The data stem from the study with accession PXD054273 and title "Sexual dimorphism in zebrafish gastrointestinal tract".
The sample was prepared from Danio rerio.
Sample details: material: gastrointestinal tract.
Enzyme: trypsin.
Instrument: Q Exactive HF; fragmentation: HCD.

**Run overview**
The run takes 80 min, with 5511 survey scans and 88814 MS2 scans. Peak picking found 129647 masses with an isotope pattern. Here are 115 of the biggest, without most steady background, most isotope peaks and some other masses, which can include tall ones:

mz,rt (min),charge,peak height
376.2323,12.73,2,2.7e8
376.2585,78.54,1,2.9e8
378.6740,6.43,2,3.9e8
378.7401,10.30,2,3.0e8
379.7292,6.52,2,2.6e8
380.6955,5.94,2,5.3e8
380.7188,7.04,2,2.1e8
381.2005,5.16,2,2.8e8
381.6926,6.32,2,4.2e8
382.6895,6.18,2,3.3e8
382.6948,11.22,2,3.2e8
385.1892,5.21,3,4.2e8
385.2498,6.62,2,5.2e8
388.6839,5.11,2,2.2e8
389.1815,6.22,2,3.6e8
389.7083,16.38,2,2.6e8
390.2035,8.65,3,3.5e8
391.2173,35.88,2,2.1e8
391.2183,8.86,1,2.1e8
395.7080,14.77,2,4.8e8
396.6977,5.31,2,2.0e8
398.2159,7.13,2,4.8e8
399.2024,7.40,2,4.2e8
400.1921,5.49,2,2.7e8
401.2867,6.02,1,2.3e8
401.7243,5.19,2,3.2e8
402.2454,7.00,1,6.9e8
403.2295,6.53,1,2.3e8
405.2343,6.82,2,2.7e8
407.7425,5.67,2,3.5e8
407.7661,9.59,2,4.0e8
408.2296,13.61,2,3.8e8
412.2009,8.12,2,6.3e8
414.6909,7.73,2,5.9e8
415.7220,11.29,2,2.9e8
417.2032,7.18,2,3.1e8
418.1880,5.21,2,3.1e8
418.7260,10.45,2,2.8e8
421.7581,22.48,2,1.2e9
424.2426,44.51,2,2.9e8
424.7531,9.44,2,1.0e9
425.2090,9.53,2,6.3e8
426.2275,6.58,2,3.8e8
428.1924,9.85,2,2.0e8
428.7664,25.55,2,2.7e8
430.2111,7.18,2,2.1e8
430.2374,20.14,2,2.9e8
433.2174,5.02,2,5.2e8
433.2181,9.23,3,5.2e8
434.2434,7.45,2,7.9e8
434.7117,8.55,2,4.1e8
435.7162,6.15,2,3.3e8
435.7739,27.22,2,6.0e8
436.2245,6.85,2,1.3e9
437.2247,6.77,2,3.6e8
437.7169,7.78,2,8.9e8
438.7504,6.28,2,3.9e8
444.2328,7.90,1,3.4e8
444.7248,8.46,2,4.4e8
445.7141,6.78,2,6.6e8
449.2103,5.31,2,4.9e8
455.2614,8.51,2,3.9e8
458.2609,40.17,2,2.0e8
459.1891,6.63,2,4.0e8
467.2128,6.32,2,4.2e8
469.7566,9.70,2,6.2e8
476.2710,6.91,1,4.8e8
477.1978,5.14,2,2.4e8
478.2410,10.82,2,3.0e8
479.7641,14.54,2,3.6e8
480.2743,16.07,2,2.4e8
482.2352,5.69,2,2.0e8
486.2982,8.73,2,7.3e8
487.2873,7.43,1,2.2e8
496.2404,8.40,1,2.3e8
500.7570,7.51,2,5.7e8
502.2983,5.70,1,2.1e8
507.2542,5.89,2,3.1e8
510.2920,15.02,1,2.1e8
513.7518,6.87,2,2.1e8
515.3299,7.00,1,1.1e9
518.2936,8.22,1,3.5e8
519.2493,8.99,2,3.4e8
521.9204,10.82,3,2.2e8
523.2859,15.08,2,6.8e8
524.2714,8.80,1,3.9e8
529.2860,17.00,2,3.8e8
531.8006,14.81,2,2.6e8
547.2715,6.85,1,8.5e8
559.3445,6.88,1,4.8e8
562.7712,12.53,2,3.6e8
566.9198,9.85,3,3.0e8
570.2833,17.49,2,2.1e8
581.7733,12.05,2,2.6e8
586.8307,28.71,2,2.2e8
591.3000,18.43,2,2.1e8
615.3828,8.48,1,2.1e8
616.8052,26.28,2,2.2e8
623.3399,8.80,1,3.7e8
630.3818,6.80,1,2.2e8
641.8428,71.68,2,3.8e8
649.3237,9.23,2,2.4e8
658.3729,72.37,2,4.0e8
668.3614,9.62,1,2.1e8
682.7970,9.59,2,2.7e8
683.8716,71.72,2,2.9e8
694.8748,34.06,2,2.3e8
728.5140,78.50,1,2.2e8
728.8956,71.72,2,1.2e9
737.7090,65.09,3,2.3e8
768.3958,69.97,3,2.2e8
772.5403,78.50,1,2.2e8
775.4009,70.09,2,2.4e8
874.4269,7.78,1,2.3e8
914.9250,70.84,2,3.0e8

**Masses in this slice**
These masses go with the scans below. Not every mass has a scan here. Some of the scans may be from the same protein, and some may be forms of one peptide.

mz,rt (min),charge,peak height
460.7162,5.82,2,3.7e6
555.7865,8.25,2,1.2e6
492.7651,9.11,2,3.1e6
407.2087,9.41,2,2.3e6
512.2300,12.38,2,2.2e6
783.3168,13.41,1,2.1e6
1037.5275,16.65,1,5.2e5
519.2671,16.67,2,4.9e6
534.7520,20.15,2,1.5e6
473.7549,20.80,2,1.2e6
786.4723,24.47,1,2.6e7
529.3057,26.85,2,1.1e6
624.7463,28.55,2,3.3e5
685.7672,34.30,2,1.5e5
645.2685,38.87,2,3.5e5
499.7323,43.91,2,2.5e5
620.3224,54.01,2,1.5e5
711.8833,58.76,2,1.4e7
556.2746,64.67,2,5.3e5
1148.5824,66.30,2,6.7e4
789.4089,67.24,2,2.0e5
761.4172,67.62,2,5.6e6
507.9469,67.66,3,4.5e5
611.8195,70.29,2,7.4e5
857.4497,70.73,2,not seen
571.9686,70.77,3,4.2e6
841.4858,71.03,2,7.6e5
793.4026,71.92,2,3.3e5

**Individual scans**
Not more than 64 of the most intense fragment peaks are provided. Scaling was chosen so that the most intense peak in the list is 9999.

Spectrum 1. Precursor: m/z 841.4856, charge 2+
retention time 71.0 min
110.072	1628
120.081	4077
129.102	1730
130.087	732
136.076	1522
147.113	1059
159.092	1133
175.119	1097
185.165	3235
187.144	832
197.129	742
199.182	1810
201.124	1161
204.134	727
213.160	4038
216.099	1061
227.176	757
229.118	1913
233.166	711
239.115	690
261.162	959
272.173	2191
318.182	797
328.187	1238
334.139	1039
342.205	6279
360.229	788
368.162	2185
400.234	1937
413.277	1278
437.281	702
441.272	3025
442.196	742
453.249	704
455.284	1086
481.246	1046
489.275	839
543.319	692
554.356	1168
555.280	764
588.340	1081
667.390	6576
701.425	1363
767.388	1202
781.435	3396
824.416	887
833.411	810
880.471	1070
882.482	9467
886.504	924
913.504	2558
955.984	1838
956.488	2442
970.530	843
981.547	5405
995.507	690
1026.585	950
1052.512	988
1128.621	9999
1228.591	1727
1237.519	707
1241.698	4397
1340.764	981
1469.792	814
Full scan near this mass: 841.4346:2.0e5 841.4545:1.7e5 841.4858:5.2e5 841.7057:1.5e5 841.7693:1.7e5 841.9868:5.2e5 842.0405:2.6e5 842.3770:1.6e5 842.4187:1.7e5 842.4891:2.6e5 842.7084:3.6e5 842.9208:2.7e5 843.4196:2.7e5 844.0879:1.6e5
Matched peaks:
- 175.119: y1 +R
- 272.173: y2 +P
- 400.234: y3 +Q
- 667.390: y6 +PAV
- 781.435: y7 +N
- 882.482: y8 +T
- 981.547: y9 +V
- 1128.621: y10 +F
- 1241.698: y11 +L
- 1340.764: y12 +V
- 213.160: b2 +LV
- 342.205: b3 +E
- 441.272: b4 +V
- 554.356: b5 +L
- 701.425: b6 +F
- 185.165: a2
- 413.277: a4
- 201.124: VT internal
- 216.099: TN internal
- 229.118: VE internal
- 233.166: LF-CO internal
- 261.162: LF internal
- 328.187: VEV internal
- 360.229: VLF internal
- 489.275: EVLF internal
- 120.081: immonium F
Peptide call: LVEVLFVTNPAVQPR
Confidence in the match: confident
From: Ubiquitin conjugation factor E4 B (ube4b, A0A8M9PKI9)

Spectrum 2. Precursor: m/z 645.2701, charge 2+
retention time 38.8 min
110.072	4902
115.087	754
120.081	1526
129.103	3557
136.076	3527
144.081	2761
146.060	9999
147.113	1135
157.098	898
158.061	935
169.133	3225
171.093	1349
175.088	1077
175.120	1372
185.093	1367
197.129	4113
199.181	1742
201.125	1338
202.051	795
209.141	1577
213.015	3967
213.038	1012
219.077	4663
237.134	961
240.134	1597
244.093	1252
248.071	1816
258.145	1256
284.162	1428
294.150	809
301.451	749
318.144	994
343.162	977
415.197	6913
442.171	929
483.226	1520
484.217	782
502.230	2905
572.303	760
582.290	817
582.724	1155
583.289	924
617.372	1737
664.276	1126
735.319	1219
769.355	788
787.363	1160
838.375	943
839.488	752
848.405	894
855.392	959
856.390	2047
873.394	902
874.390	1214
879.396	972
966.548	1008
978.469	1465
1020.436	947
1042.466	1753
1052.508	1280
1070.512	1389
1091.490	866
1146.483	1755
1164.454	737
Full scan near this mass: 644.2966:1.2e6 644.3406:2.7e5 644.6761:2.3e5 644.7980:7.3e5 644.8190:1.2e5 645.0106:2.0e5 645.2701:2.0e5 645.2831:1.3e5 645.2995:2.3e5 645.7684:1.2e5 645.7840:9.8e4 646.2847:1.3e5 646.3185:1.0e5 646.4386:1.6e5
Matched peaks:
- 147.113: y1 +K
- 294.150: y2 +M[Oxidation]
- 879.396: y7
- 1042.466: y8 +Y
- 248.071: b2 +SC[Carbamidomethyl]
- 129.103: y1-H2O
- 978.469: y8-CH4SO
- 136.076: immonium Y
Peptide call: SC[Carbamidomethyl]YNDGWLM[Oxidation]K
Confidence in the match: probable
From: Glycine cleavage system H protein (gcsha, Q5BJB5)

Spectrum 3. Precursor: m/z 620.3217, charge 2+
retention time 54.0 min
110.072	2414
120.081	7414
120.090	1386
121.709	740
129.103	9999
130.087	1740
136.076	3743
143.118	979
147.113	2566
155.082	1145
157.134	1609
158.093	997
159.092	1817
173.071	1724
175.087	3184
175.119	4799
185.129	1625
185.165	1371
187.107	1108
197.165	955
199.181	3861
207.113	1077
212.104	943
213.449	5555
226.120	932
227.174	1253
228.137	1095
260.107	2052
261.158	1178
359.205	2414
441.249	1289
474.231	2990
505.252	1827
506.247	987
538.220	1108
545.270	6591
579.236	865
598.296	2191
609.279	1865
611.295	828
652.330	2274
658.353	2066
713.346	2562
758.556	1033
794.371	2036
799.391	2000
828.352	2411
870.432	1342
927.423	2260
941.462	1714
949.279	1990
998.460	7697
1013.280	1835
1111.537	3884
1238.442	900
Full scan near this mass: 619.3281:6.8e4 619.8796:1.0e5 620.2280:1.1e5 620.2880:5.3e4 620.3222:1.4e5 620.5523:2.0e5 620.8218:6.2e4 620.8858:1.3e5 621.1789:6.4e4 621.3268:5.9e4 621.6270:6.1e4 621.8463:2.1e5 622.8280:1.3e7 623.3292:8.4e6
Matched peaks:
- 175.119: y1 +R
- 598.296: y4 +FEF
- 828.352: y6 +DD
- 927.423: y7 +V
- 998.460: y8 +A
- 1111.537: y9 +L
- 158.093: y1-NH3
- 120.081: immonium F
Peptide call: KLAVDDFEFR
Confidence in the match: confident
From: Importin-11 (ipo11, A0A286Y8U4)

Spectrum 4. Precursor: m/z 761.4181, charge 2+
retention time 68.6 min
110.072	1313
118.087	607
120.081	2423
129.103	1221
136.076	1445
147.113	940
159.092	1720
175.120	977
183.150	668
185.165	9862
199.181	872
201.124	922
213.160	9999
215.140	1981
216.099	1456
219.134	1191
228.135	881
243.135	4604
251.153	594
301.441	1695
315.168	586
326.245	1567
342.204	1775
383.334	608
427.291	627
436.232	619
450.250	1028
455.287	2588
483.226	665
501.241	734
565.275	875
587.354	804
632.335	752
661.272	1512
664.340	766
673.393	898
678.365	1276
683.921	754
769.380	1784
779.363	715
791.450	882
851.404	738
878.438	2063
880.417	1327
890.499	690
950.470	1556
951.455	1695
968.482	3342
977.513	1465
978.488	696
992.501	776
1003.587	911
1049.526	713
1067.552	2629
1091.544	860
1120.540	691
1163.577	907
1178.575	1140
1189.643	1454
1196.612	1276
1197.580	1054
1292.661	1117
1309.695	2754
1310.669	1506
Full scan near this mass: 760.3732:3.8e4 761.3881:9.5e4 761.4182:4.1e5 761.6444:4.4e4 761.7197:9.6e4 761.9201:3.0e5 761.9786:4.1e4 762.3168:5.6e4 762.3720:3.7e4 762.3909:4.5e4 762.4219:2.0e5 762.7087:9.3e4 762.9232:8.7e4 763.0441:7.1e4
Matched peaks:
- 118.087: y1 +V
- 219.134: y2 +T
- 632.335: y6
- 769.380: y7 +H
- 968.482: y9 +AQ
- 1067.552: y10 +V
- 1196.612: y11 +E
- 1309.695: y12 +L
- 213.160: b2 +LV
- 326.245: b3 +L
- 455.287: b4 +E
- 890.499: b8
- 1003.587: b9 +L
- 1189.643: b11 +GE
- 201.124: y2-H2O
- 315.168: y3-H2O
- 880.417: y8-NH3
- 950.470: y9-H2O
- 951.455: y9-NH3
- 1049.526: y10-H2O
- 1178.575: y11-H2O
- 1292.661: y12-NH3
- 185.165: a2
- 427.291: a4
- 215.140: LE-CO internal
- 216.099: NT internal
- 243.135: LE internal
- 251.153: HL internal
- 342.204: VLE internal
- 436.232: VAQH internal
- 450.250: AQHL internal
- 110.072: immonium H
Peptide call: LVLEVAQHLGENTV
Confidence in the match: confident
From: ATP synthase subunit beta (atp5f1b, A8WGC6)

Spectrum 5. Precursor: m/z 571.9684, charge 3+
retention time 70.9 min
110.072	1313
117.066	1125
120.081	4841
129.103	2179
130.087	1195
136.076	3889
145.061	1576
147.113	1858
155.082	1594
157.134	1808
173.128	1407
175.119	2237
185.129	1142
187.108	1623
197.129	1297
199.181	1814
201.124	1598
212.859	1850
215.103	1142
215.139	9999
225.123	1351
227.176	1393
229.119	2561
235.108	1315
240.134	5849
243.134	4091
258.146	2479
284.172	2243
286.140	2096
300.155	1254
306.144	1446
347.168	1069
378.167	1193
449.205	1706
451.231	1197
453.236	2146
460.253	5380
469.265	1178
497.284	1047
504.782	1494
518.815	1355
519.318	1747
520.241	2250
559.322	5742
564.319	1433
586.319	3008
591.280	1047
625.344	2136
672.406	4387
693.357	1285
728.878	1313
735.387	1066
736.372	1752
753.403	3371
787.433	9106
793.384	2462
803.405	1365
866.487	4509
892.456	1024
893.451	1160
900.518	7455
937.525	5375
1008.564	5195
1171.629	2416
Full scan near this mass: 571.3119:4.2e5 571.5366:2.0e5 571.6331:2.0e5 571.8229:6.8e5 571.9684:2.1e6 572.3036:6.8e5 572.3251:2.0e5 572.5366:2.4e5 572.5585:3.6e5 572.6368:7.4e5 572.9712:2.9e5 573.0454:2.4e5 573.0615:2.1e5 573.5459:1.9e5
Matched peaks:
- 147.113: y1 +K
- 284.172: y2 +H
- 497.284: y4 +NV
- 625.344: y5 +Q
- 753.403: y6 +Q
- 866.487: y7 +L
- 937.525: y8 +A
- 469.265: y8^2
- 1008.564: y9 +A
- 504.782: y9^2
- 1171.629: y10 +Y
- 586.319: y10^2
- 728.878: y13^2 +ADV
- 145.061: b2 +GS
- 258.146: b3 +L
- 129.103: y1-H2O
- 130.087: y1-NH3
- 736.372: y6-NH3
- 240.134: b3-H2O
- 117.066: a2
- 286.140: ADV internal
- 300.155: LAD internal
- 306.144: YAA internal
- 378.167: DVY internal
- 449.205: ADVY internal
- 110.072: immonium H
- 136.076: immonium Y
Peptide call: GSLADVYAALQQNVHK
Confidence in the match: confident
From: Acyl-CoA thioesterase 19 (acot19, Q5U3W6)

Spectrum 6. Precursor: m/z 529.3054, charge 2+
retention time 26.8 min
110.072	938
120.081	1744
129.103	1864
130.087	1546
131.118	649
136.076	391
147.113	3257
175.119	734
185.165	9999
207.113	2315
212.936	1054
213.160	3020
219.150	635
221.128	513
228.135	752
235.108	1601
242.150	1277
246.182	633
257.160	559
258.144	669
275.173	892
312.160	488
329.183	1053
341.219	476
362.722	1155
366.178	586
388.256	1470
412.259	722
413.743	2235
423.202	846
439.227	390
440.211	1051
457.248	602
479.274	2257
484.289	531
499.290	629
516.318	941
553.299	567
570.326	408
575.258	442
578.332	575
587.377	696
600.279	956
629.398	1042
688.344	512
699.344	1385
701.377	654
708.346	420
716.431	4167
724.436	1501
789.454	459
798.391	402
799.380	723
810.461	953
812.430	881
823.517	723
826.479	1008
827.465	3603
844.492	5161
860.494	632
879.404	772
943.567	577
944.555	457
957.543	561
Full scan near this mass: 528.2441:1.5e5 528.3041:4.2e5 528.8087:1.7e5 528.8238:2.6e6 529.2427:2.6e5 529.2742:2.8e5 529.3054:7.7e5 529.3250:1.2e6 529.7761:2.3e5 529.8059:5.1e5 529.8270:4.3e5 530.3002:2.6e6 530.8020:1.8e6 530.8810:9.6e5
Matched peaks:
- 147.113: y1 +K
- 246.182: y2 +V
- 587.377: y5 +EVI
- 724.436: y6 +H
- 362.722: y6^2
- 412.259: y7^2 +V
- 235.108: b2 +SF
- 600.279: b5 +VHE
- 699.344: b6 +V
- 812.430: b7 +I
- 129.103: y1-H2O
- 130.087: y1-NH3
- 207.113: a2
- 366.178: VHE internal
- 110.072: immonium H
- 120.081: immonium F
Peptide call: SFVHEVIVK
Confidence in the match: confident
From: Cyp2j30 protein (cyp2n13, Q5U3D5)

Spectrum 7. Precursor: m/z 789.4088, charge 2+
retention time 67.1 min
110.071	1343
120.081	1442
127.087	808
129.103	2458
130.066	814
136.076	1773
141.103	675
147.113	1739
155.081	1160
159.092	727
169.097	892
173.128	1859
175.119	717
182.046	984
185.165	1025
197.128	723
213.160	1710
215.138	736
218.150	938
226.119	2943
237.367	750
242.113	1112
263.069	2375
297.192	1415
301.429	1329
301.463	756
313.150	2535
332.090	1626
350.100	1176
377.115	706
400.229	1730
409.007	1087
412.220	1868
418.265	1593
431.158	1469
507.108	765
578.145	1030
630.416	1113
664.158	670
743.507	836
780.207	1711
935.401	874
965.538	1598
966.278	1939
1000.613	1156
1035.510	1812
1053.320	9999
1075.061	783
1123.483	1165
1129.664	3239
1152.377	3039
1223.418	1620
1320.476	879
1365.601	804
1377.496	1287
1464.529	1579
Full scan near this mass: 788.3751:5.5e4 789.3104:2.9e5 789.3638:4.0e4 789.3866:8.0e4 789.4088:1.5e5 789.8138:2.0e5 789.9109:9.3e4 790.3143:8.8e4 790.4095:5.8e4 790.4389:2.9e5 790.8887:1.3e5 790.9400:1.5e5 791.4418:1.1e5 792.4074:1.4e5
Matched peaks:
- 147.113: y1 +K
- 418.265: y4 +TGI
- 630.416: y6 +LV
- 743.507: y7 +I
- 1000.613: y9 +QE
- 1129.664: y10 +E
- 263.069: b2 +DM[Oxidation]
- 350.100: b3 +S
- 129.103: y1-H2O
- 332.090: b3-H2O
- 431.158: b4-H2O
Peptide call: DM[Oxidation]SVEQEILVTGIK
Confidence in the match: confident
From: ATP synthase subunit beta (atp5f1b, A8WGC6)

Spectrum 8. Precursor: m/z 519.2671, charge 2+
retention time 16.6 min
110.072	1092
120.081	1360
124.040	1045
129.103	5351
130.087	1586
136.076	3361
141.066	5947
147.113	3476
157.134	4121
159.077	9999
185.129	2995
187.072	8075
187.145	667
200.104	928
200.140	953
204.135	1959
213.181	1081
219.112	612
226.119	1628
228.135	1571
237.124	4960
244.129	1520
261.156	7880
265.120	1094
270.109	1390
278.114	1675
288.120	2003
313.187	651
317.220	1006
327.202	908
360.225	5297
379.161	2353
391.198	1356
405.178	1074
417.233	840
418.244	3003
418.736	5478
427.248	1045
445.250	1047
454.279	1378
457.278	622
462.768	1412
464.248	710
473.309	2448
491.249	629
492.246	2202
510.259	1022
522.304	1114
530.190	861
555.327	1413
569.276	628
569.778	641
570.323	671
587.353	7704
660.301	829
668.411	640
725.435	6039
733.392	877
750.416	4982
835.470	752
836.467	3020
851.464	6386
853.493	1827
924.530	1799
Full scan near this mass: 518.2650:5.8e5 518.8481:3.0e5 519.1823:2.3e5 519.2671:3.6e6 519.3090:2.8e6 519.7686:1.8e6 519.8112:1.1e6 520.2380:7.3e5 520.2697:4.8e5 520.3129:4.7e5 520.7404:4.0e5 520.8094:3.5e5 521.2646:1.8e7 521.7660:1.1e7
Matched peaks:
- 147.113: y1 +K
- 261.156: y2 +N
- 360.225: y3 +V
- 473.309: y4 +I
- 587.353: y5 +N
- 750.416: y6 +Y
- 851.464: y7 +T
- 187.072: b2 +GE
- 288.120: b3 +T
- 129.103: y1-H2O
- 130.087: y1-NH3
- 244.129: y2-NH3
- 570.323: y5-NH3
- 733.392: y6-NH3
- 417.233: y7-H2O^2
- 270.109: b3-H2O
- 660.301: b6-H2O
- 159.077: a2
- 510.259: parent-H2O^2
- 200.140: NI-CO internal
- 228.135: NI internal
- 237.124: TY-CO internal
- 265.120: TY internal
- 278.114: YN internal
- 327.202: NIV internal
- 379.161: TYN internal
- 391.198: YNI internal
- 492.246: TYNI internal
- 136.076: immonium Y
Peptide call: GETYNIVNK
Confidence in the match: confident
From: Tetraspanin (cd82b, Q7T2E0)
Probably mixed in: LAQGLTHLGK, 2+, precursor 519.31. Ions: b2 185.129, y2 204.135, b3 313.187, y3 317.220, y4 454.279, y5 555.327, y6 668.411, y7 725.435, y8 853.493, y9 924.530

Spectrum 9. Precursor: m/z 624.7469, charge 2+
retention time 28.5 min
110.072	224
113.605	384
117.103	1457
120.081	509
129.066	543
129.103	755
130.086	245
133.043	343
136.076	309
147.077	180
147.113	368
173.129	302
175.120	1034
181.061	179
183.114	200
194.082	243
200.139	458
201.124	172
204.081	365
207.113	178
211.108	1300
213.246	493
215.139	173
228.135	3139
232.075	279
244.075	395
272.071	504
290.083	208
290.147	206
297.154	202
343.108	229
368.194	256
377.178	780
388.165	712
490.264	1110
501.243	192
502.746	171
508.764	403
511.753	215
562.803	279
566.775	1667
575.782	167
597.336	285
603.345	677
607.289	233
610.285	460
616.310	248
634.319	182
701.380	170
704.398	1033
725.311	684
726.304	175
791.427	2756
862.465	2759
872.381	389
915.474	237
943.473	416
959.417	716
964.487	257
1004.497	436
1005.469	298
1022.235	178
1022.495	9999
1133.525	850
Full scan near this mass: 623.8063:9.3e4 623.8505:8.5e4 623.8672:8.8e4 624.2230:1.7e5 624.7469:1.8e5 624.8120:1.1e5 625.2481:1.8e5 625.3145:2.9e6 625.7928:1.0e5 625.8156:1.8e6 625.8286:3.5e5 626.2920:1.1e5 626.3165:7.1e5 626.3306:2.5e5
Matched peaks:
- 147.113: y1 +K
- 610.285: y5
- 725.311: y6 +D
- 872.381: y7 +F
- 959.417: y8 +S
- 290.083: b2 +EC[Carbamidomethyl]
- 129.103: y1-H2O
- 130.086: y1-NH3
- 272.071: b2-H2O
- 120.081: immonium F
- 133.043: immonium C(cam)
Peptide call: EC[Carbamidomethyl]SFDSDNFK
Confidence in the match: probable
From: Ubiquitin conjugation factor E4 B (ube4b, A0A8M9PKI9)

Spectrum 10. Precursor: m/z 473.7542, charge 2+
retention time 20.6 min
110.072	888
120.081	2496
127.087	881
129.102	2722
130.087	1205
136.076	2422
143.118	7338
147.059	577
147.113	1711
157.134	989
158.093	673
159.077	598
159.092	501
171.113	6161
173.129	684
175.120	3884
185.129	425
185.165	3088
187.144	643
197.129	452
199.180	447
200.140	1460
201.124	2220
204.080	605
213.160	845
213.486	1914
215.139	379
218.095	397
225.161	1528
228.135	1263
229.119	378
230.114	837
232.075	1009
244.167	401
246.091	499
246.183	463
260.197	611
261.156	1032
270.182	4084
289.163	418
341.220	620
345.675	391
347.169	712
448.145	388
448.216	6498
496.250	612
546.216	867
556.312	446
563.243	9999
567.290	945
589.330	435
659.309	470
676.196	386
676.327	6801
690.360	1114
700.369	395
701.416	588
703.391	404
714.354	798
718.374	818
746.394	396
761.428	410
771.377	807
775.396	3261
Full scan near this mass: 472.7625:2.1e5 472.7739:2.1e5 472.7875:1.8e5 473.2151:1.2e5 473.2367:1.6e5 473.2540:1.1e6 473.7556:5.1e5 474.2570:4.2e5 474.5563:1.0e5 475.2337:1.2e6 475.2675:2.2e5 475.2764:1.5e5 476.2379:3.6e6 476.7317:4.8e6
Matched peaks: no assignments
Peptide call: unidentified

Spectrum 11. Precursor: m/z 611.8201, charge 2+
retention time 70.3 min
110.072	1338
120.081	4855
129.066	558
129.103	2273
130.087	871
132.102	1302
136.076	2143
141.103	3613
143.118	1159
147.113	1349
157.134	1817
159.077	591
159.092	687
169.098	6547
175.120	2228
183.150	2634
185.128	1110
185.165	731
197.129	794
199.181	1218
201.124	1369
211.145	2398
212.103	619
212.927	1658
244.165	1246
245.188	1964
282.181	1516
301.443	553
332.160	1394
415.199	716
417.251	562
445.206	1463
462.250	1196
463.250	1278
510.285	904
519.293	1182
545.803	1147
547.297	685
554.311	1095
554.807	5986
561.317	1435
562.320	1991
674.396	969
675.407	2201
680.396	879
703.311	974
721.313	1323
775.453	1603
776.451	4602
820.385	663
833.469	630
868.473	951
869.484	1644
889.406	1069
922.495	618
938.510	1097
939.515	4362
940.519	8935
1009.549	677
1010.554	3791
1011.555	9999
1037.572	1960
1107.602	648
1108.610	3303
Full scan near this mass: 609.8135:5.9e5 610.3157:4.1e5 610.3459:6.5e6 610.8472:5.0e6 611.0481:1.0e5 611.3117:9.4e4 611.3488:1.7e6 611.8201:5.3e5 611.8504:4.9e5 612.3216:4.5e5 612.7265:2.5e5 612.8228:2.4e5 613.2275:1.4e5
Matched peaks:
- 132.102: y1 +L
- 245.188: y2 +L
- 721.313: b7
- 820.385: b8 +V
- 703.311: b7-H2O
- 889.406: b9-H2O
- 120.081: immonium F
Peptide call: FTQAGSEVSALL
Confidence in the match: likely
From: ATP synthase subunit beta (atp5f1b, A8WGC6), if the peptide is right

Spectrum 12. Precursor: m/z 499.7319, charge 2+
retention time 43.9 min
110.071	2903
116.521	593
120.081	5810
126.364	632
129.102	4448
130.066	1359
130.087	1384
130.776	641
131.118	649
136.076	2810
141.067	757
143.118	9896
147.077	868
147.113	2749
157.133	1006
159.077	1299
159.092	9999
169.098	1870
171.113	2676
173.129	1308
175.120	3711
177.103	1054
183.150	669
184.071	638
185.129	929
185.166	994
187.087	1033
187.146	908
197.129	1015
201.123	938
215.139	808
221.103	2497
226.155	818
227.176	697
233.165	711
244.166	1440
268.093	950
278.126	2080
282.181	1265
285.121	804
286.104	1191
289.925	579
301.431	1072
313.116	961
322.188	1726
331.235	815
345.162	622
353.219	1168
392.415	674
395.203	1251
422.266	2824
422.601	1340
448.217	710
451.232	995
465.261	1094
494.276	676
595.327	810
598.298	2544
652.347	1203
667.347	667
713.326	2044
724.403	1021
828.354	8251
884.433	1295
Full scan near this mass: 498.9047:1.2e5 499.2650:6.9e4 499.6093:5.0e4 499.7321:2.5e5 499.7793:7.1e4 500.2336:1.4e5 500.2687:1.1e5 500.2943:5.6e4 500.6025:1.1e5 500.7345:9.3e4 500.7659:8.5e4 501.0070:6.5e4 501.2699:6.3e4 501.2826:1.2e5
Relative to scan 3, the neutral mass is about 241.18 Da lighter. Shared peaks include that scan's y1, y4 and y6.
Matched peaks:
- 175.120: y1 +R
- 322.188: y2 +F
- 451.232: y3 +E
- 598.298: y4 +F
- 713.326: y5 +D
- 828.354: y6 +D
- 171.113: b2 +AV
- 143.118: a2
- 120.081: immonium F
Peptide call: AVDDFEFR
Confidence in the match: confident
From: Importin-11 (ipo11, A0A286Y8U4)

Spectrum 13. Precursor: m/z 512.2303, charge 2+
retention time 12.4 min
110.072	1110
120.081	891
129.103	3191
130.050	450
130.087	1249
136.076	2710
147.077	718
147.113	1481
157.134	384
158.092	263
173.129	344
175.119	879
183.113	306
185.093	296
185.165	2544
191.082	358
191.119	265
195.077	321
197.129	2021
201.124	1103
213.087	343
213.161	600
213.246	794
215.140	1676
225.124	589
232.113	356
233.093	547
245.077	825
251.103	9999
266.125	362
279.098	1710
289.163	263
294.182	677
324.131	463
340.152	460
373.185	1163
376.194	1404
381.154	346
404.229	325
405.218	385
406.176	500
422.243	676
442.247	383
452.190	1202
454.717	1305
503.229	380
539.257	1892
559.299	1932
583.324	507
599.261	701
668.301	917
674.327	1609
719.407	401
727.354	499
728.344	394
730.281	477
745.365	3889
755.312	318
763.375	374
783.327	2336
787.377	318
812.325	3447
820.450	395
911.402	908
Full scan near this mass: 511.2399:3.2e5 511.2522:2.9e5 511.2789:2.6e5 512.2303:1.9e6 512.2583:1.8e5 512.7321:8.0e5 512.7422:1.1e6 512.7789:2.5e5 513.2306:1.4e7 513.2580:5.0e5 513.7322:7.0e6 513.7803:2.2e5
Matched peaks:
- 147.113: y1 +K
- 294.182: y2 +F
- 422.243: y3 +Q
- 559.299: y4 +H
- 674.327: y5 +D
- 745.365: y6 +A
- 373.185: y6^2
- 454.717: y7^2 +Y
- 279.098: b2 +DY
- 730.281: b6
- 129.103: y1-H2O
- 130.087: y1-NH3
- 404.229: y3-H2O
- 405.218: y3-NH3
- 727.354: y6-H2O
- 728.344: y6-NH3
- 251.103: a2
- 503.229: parent-H2O^2
- 266.125: HQ internal
- 324.131: ADH internal
- 381.154: DHQ internal
- 452.190: ADHQ internal
- 110.072: immonium H
- 120.081: immonium F
- 136.076: immonium Y
Peptide call: DYADHQFK
Confidence in the match: confident
From: Cyp2j30 protein (cyp2n13, Q5U3D5)

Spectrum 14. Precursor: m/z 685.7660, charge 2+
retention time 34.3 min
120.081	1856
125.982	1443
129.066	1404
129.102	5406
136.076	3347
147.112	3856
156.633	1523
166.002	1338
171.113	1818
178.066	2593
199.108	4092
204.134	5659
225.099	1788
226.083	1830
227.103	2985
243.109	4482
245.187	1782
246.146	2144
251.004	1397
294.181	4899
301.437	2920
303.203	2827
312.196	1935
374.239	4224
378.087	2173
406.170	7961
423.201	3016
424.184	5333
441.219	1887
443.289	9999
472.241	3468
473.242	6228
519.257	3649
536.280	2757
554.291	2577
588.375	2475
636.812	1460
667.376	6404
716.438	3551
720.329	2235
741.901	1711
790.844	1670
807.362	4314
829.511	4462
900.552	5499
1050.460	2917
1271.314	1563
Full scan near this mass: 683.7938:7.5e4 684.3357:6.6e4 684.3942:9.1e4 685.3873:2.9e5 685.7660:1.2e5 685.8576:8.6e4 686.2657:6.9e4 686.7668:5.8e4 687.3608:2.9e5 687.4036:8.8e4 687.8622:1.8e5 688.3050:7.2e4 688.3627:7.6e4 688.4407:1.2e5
Matched peaks:
- 147.112: y1 +K
- 720.329: y6
- 807.362: y7 +S
- 1050.460: y9 +GW
- 378.087: b3 +C[Carbamidomethyl]C[Carbamidomethyl]G
- 129.102: y1-H2O
Peptide call: C[Carbamidomethyl]C[Carbamidomethyl]GWSGQSDWK
Confidence in the match: probable
From: Tetraspanin (cd82b, Q7T2E0)

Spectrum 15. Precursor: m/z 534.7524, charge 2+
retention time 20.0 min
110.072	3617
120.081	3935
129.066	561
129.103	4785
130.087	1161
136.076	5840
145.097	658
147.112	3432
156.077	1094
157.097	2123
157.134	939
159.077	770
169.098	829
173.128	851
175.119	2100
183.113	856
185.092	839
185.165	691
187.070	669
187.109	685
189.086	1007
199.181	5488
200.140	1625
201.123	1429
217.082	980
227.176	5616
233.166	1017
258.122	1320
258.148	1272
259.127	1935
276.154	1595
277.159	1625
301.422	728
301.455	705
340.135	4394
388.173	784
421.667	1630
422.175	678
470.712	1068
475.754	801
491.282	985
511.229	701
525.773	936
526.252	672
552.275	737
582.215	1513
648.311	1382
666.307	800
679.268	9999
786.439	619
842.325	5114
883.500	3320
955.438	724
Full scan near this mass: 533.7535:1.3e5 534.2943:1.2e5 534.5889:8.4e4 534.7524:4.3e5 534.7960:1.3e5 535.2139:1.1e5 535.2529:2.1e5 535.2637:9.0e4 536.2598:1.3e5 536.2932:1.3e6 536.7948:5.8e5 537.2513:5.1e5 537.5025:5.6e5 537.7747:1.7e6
Matched peaks:
- 175.119: y1 +R
- 422.175: y3 +SC[Carbamidomethyl]
- 582.215: y4 +C[Carbamidomethyl]
- 679.268: y5 +P
- 340.135: y5^2
- 842.325: y6 +Y
- 421.667: y6^2
- 227.176: b2 +IL
- 199.181: a2
- 136.076: immonium Y
Peptide call: ILYPC[Carbamidomethyl]SC[Carbamidomethyl]R
Confidence in the match: confident
From: Tetraspanin (cd82b, Q7T2E0)

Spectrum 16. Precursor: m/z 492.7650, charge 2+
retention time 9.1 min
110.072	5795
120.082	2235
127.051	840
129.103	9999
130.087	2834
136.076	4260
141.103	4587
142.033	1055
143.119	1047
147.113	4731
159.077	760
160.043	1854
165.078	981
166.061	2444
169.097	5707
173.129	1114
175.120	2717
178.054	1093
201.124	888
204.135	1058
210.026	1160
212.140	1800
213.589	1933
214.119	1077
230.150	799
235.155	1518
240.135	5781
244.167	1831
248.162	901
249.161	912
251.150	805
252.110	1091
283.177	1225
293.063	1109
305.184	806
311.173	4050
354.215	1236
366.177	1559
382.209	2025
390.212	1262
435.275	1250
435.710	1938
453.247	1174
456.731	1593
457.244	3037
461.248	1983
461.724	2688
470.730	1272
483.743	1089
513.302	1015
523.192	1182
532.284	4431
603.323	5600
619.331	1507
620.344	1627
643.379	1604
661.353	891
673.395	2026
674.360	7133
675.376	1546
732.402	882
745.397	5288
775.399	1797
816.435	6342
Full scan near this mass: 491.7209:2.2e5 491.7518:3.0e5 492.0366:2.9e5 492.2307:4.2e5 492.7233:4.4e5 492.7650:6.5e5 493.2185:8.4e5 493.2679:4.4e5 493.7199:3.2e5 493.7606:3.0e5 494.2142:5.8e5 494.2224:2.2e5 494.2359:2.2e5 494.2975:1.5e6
Matched peaks:
- 175.120: y1 +R
- 390.212: y4 +ASG
- 461.248: y5 +A
- 532.284: y6 +A
- 603.323: y7 +A
- 674.360: y8 +A
- 745.397: y9 +A
- 816.435: y10 +A
- 457.244: y11^2 +P
- 169.097: b2 +AP
- 240.135: b3 +A
- 311.173: b4 +A
- 382.209: b5 +A
- 453.247: b6 +A
- 141.103: a2
- 212.140: a3
- 283.177: a4
- 354.215: a5
- 159.077: AS internal
- 214.119: AAA internal
Peptide call: APAAAAAAASGR
Confidence in the match: confident
From: ATP synthase subunit beta (atp5f1b, A8WGC6)

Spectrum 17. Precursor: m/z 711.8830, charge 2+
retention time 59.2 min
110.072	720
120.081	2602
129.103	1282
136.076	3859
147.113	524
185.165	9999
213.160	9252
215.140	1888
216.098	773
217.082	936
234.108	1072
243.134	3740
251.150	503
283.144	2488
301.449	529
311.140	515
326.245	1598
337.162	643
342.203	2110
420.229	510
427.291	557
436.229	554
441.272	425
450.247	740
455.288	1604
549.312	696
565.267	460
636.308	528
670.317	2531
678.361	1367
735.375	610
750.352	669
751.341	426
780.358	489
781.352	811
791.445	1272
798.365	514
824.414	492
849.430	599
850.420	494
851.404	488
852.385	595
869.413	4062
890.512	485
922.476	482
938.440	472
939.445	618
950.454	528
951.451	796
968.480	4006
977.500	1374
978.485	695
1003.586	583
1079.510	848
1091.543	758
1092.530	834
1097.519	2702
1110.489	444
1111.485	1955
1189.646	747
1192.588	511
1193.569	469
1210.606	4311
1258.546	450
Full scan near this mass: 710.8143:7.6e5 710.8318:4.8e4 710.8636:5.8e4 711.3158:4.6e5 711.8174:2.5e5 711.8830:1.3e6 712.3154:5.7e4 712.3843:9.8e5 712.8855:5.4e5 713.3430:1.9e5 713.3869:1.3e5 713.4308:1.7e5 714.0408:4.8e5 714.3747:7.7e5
Against scan 4, the neutral mass is about 99.07 Da lighter. Recurring here: that scan's b2, b3, b4, b8, b9 and b11. Moved by the same mass: that scan's y7 to 670.317 (y6 here), y9 to 869.413 (y8 here), y10 to 968.480 (y9 here), y11 to 1097.519 (y10 here), y12 to 1210.606 (y11 here).
Matched peaks:
- 234.108: y2 +NT
- 670.317: y6
- 798.365: y7 +Q
- 869.413: y8 +A
- 968.480: y9 +V
- 1097.519: y10 +E
- 1210.606: y11 +L
- 213.160: b2 +LV
- 326.245: b3 +L
- 455.288: b4 +E
- 890.512: b8
- 1003.586: b9 +L
- 1189.646: b11 +GE
- 216.098: y2-H2O
- 217.082: y2-NH3
- 780.358: y7-H2O
- 781.352: y7-NH3
- 851.404: y8-H2O
- 852.385: y8-NH3
- 950.454: y9-H2O
- 951.451: y9-NH3
- 1079.510: y10-H2O
- 1192.588: y11-H2O
- 1193.569: y11-NH3
- 185.165: a2
- 427.291: a4
- 215.140: LE-CO internal
- 243.134: LE internal
- 251.150: HL internal
- 337.162: AQH internal
- 342.203: VLE internal
- 436.229: VAQH internal
- 441.272: VLEV internal
- 450.247: AQHL internal
- 110.072: immonium H
Peptide call: LVLEVAQHLGENT
Confidence in the match: confident
From: ATP synthase subunit beta (atp5f1b, A8WGC6)

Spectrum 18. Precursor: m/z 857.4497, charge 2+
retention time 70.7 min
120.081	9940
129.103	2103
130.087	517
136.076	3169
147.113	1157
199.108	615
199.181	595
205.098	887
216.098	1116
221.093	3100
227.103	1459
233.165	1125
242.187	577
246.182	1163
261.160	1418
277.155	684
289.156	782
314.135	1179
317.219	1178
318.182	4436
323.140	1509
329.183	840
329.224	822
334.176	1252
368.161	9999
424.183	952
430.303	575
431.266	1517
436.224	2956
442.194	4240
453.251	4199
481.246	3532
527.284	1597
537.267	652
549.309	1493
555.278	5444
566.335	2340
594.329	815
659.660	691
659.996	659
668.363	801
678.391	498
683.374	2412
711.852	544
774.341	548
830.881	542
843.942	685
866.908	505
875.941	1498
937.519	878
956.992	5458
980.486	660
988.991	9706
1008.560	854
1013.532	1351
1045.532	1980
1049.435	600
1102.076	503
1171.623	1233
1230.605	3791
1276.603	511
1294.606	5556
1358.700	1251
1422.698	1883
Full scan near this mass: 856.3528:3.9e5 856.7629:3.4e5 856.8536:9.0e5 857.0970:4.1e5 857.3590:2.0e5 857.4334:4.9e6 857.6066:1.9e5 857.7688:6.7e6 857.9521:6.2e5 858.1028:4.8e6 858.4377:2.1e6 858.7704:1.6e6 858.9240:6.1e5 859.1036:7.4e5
Same neutral mass as scan 5, in a different charge state and at about the same time. The peaks in common include scan 5's y1, y8, y9 and y10.
Matched peaks:
- 147.113: y1 +K
- 937.519: y8
- 1008.560: y9 +A
- 1171.623: y10 +Y
- 329.183: b4
- 129.103: y1-H2O
- 130.087: y1-NH3
- 136.076: immonium Y
Peptide call: GSLADVYAALQQNVHK
Confidence in the match: probable
From: Acyl-CoA thioesterase 19 (acot19, Q5U3W6)
Probably mixed in: YGFLLPESQIKPTC[Carbamidomethyl]EETM[Oxidation]LAVK, 3+, precursor 857.44. Ions: b2 221.093, y2 246.182, y3 317.219, b3 368.161, y4 430.303, b4 481.246, b5 594.329, y11 1294.606, y12 1422.698

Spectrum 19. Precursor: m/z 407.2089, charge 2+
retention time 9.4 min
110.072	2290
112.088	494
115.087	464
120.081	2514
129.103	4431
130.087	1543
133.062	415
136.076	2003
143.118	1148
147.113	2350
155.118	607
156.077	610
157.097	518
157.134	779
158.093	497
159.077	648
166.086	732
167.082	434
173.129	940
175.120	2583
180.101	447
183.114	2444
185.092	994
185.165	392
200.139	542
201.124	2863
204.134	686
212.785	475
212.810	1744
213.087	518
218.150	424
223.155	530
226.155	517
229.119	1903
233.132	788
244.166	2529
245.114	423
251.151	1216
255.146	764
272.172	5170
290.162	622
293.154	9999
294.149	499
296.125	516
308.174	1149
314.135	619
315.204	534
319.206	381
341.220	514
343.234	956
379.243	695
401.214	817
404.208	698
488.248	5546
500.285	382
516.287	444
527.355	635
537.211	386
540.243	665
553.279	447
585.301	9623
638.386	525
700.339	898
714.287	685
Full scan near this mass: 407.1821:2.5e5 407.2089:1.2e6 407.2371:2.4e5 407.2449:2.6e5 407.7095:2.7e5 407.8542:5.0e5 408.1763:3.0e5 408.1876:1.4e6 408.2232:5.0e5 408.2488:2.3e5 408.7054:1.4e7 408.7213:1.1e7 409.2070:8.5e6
Matched peaks:
- 175.120: y1 +R
- 272.172: y2 +P
- 401.214: y3 +E
- 488.248: y4 +S
- 585.301: y5 +P
- 293.154: y5^2
- 229.119: b2 +LD
- 158.093: y1-NH3
- 255.146: y2-NH3
- 201.124: a2
- 157.097: PS-CO internal
- 167.082: PS-H2O internal
- 185.092: PS internal
- 213.087: DP internal
- 296.125: PSE-H2O internal
- 314.135: PSE internal
- 112.088: immonium R-NH3
Peptide call: LDPSEPR
Confidence in the match: confident
From: Cyp2j30 protein (cyp2n13, Q5U3D5)

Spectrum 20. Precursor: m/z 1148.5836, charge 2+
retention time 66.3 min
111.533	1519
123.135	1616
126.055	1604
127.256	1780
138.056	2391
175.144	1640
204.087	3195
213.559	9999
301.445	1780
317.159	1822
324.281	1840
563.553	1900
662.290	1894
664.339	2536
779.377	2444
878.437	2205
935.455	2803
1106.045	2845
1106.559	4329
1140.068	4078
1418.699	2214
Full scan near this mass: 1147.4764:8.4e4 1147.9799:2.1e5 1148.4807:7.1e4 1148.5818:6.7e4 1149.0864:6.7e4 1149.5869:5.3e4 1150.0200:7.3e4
Matched peaks:
- 1418.699: y11
- 779.377: b6
- 878.437: b7 +V
- 1140.068: parent-NH3^2
Peptide call: KLDFM[Oxidation]QVC[Carbamidomethyl]AVHRHLLPC[Carbamidomethyl]R
Confidence in the match: possible
From: SAC3 domain-containing protein 1 (sac3d1, A0AB13A8D7), if the peptide is right

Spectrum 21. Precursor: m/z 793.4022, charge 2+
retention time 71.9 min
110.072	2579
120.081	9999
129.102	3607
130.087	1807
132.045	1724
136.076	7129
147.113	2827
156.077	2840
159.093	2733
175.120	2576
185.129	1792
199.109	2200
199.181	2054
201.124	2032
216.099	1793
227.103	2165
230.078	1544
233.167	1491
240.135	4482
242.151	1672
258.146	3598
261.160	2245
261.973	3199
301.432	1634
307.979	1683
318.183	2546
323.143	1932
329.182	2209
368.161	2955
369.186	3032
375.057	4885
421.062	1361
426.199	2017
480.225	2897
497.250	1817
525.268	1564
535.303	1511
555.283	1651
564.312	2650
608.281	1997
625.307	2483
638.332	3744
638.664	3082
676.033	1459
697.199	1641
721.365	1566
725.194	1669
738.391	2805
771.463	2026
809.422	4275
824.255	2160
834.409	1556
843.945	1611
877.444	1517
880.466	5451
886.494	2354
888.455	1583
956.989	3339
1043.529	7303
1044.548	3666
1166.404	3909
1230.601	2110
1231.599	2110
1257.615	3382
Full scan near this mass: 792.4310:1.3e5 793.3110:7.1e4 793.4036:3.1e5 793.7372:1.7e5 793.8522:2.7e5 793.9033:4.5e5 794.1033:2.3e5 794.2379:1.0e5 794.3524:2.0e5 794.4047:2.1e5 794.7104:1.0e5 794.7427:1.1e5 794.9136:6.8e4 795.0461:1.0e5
Compared with scan 5, the neutral mass is about 128.09 Da lighter. Shared peaks include that scan's b3. Shifted by that mass: that scan's y2 to 156.077 (y1 here), y4 to 369.186 (y3 here), y5 to 497.250 (y4 here), y6 to 625.307 (y5 here), y7 to 738.391 (y6 here).
Matched peaks:
- 156.077: y1 +H
- 369.186: y3 +NV
- 497.250: y4 +Q
- 625.307: y5 +Q
- 738.391: y6 +L
- 809.422: y7 +A
- 880.466: y8 +A
- 1043.529: y9 +Y
- 1257.615: y11 +DV
- 258.146: b3 +GSL
- 329.182: b4 +A
- 480.225: y4-NH3
- 608.281: y5-NH3
- 240.135: b3-H2O
- 426.199: b5-H2O
- 525.268: b6-H2O
- 110.072: immonium H
- 136.076: immonium Y
Peptide call: GSLADVYAALQQNVH
Confidence in the match: confident
From: Acyl-CoA thioesterase 19 (acot19, Q5U3W6)

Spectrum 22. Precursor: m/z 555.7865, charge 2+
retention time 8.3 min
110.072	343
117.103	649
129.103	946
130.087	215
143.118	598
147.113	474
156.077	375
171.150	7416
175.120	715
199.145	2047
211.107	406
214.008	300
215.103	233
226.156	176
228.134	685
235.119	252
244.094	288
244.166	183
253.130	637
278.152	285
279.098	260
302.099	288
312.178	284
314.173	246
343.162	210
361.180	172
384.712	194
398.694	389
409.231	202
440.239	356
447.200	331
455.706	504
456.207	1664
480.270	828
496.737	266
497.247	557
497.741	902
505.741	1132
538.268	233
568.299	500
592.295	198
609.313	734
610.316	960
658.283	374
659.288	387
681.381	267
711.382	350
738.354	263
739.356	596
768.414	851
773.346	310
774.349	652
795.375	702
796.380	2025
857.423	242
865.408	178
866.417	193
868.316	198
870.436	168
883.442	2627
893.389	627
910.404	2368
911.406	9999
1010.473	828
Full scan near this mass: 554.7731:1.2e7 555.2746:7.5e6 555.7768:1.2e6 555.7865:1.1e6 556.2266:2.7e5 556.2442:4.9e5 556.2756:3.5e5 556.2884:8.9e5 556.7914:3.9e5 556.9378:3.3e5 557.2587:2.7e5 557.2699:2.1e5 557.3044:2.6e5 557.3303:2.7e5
Matched peaks:
- 175.120: y1 +R
- 312.178: y2 +H
- 440.239: y3 +Q
- 568.299: y4 +Q
- 681.381: y5 +L
- 768.414: y6 +S
- 384.712: y6^2
- 883.442: y7 +D
- 228.134: b2 +VQ
- 343.162: b3 +D
- 866.417: y7-NH3
- 497.247: y8-H2O^2
- 497.741: y8-NH3^2
- 211.107: b2-NH3
- 110.072: immonium H
Peptide call: VQDSLQQHR
Confidence in the match: confident
From: Importin-11 (ipo11, A0A286Y8U4)

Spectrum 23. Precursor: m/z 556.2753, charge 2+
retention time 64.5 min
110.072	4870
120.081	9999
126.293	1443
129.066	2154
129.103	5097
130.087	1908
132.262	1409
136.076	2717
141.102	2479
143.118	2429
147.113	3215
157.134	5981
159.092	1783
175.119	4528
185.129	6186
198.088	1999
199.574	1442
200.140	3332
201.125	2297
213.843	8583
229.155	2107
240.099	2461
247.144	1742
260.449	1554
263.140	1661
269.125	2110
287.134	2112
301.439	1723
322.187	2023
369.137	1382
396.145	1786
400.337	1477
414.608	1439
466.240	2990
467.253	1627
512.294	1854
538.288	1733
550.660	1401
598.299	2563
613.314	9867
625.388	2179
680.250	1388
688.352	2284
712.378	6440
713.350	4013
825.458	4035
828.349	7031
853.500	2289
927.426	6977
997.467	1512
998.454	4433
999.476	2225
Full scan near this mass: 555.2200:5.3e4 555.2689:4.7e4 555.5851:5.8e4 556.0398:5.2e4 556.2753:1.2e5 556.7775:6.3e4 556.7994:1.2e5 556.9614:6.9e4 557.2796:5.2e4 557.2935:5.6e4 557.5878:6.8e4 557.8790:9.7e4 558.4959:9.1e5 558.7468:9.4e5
Against scan 12, this peptide measures about 113.09 Da heavier. Recurring here: that scan's y1, y2, y4 and y6.
Matched peaks:
- 175.119: y1 +R
- 322.187: y2 +F
- 598.299: y4 +FE
- 828.349: y6 +DD
- 927.426: y7 +V
- 998.454: y8 +A
- 185.129: b2 +LA
- 157.134: a2
- 120.081: immonium F
Peptide call: LAVDDFEFR
Confidence in the match: confident
From: Importin-11 (ipo11, A0A286Y8U4)

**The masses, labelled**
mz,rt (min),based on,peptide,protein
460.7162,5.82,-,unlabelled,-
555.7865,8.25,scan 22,VQDSLQQHR,ipo11
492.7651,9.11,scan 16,APAAAAAAASGR,atp5f1b
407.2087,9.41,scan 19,LDPSEPR,cyp2n13
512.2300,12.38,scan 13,DYADHQFK,cyp2n13
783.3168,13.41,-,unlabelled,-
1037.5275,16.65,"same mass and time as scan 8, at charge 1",GETYNIVNK,cd82b
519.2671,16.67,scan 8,GETYNIVNK,cd82b
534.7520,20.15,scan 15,ILYPC[Carbamidomethyl]SC[Carbamidomethyl]R,cd82b
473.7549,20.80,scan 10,unlabelled,-
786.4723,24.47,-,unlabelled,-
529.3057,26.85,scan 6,SFVHEVIVK,cyp2n13
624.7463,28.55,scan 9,EC[Carbamidomethyl]SFDSDNFK,ube4b
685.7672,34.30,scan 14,C[Carbamidomethyl]C[Carbamidomethyl]GWSGQSDWK,cd82b
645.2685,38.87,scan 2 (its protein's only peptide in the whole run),SC[Carbamidomethyl]YNDGWLM[Oxidation]K,gcsha (rests on one peptide)
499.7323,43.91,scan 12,AVDDFEFR,ipo11
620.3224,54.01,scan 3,KLAVDDFEFR,ipo11
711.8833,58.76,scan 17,LVLEVAQHLGENT,atp5f1b
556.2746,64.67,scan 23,LAVDDFEFR,ipo11
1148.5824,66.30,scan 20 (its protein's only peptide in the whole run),KLDFM[Oxidation]QVC[Carbamidomethyl]AVHRHLLPC[Carbamidomethyl]R (only a guess),"sac3d1, if the peptide is right (rests on one peptide)"
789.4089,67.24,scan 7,DM[Oxidation]SVEQEILVTGIK,atp5f1b
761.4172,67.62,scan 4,LVLEVAQHLGENTV,atp5f1b
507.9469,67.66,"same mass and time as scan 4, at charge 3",LVLEVAQHLGENTV,atp5f1b
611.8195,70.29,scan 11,FTQAGSEVSALL (uncertain),"atp5f1b, if the peptide is right"
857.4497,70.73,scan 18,GSLADVYAALQQNVHK,acot19
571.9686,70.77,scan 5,GSLADVYAALQQNVHK,acot19
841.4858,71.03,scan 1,LVEVLFVTNPAVQPR,ube4b
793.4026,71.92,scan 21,GSLADVYAALQQNVH,acot19

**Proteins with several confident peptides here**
- Scans 1 and 9: 2 peptides of Ubiquitin conjugation factor E4 B (ube4b, A0A8M9PKI9). These scans cover residues 580-589 and 981-995 of its 1349 residues.
- Scans 3, 12, 22 and 23: 4 peptides of Importin-11 (ipo11, A0A286Y8U4). These scans cover residues 138-146 and 540-549 of its 975 residues.
- Scans 4, 7, 16 and 17: 4 peptides of ATP synthase subunit beta (atp5f1b, A8WGC6). These scans cover residues 40-51, 84-97 and 164-177 of its 517 residues. Scan 11 may belong here too.
- Scans 5, 18 and 21: 2 peptides of Acyl-CoA thioesterase 19 (acot19, Q5U3W6). These scans cover residues 274-289 of its 431 residues.
- Scans 6, 13 and 19: 3 peptides of Cyp2j30 protein (cyp2n13, Q5U3D5). These scans cover residues 197-204, 251-259 and 264-270 of its 497 residues.
- Scans 8, 14 and 15: 3 peptides of Tetraspanin (cd82b, Q7T2E0). These scans cover residues 115-123, 148-158 and 169-176 of its 256 residues.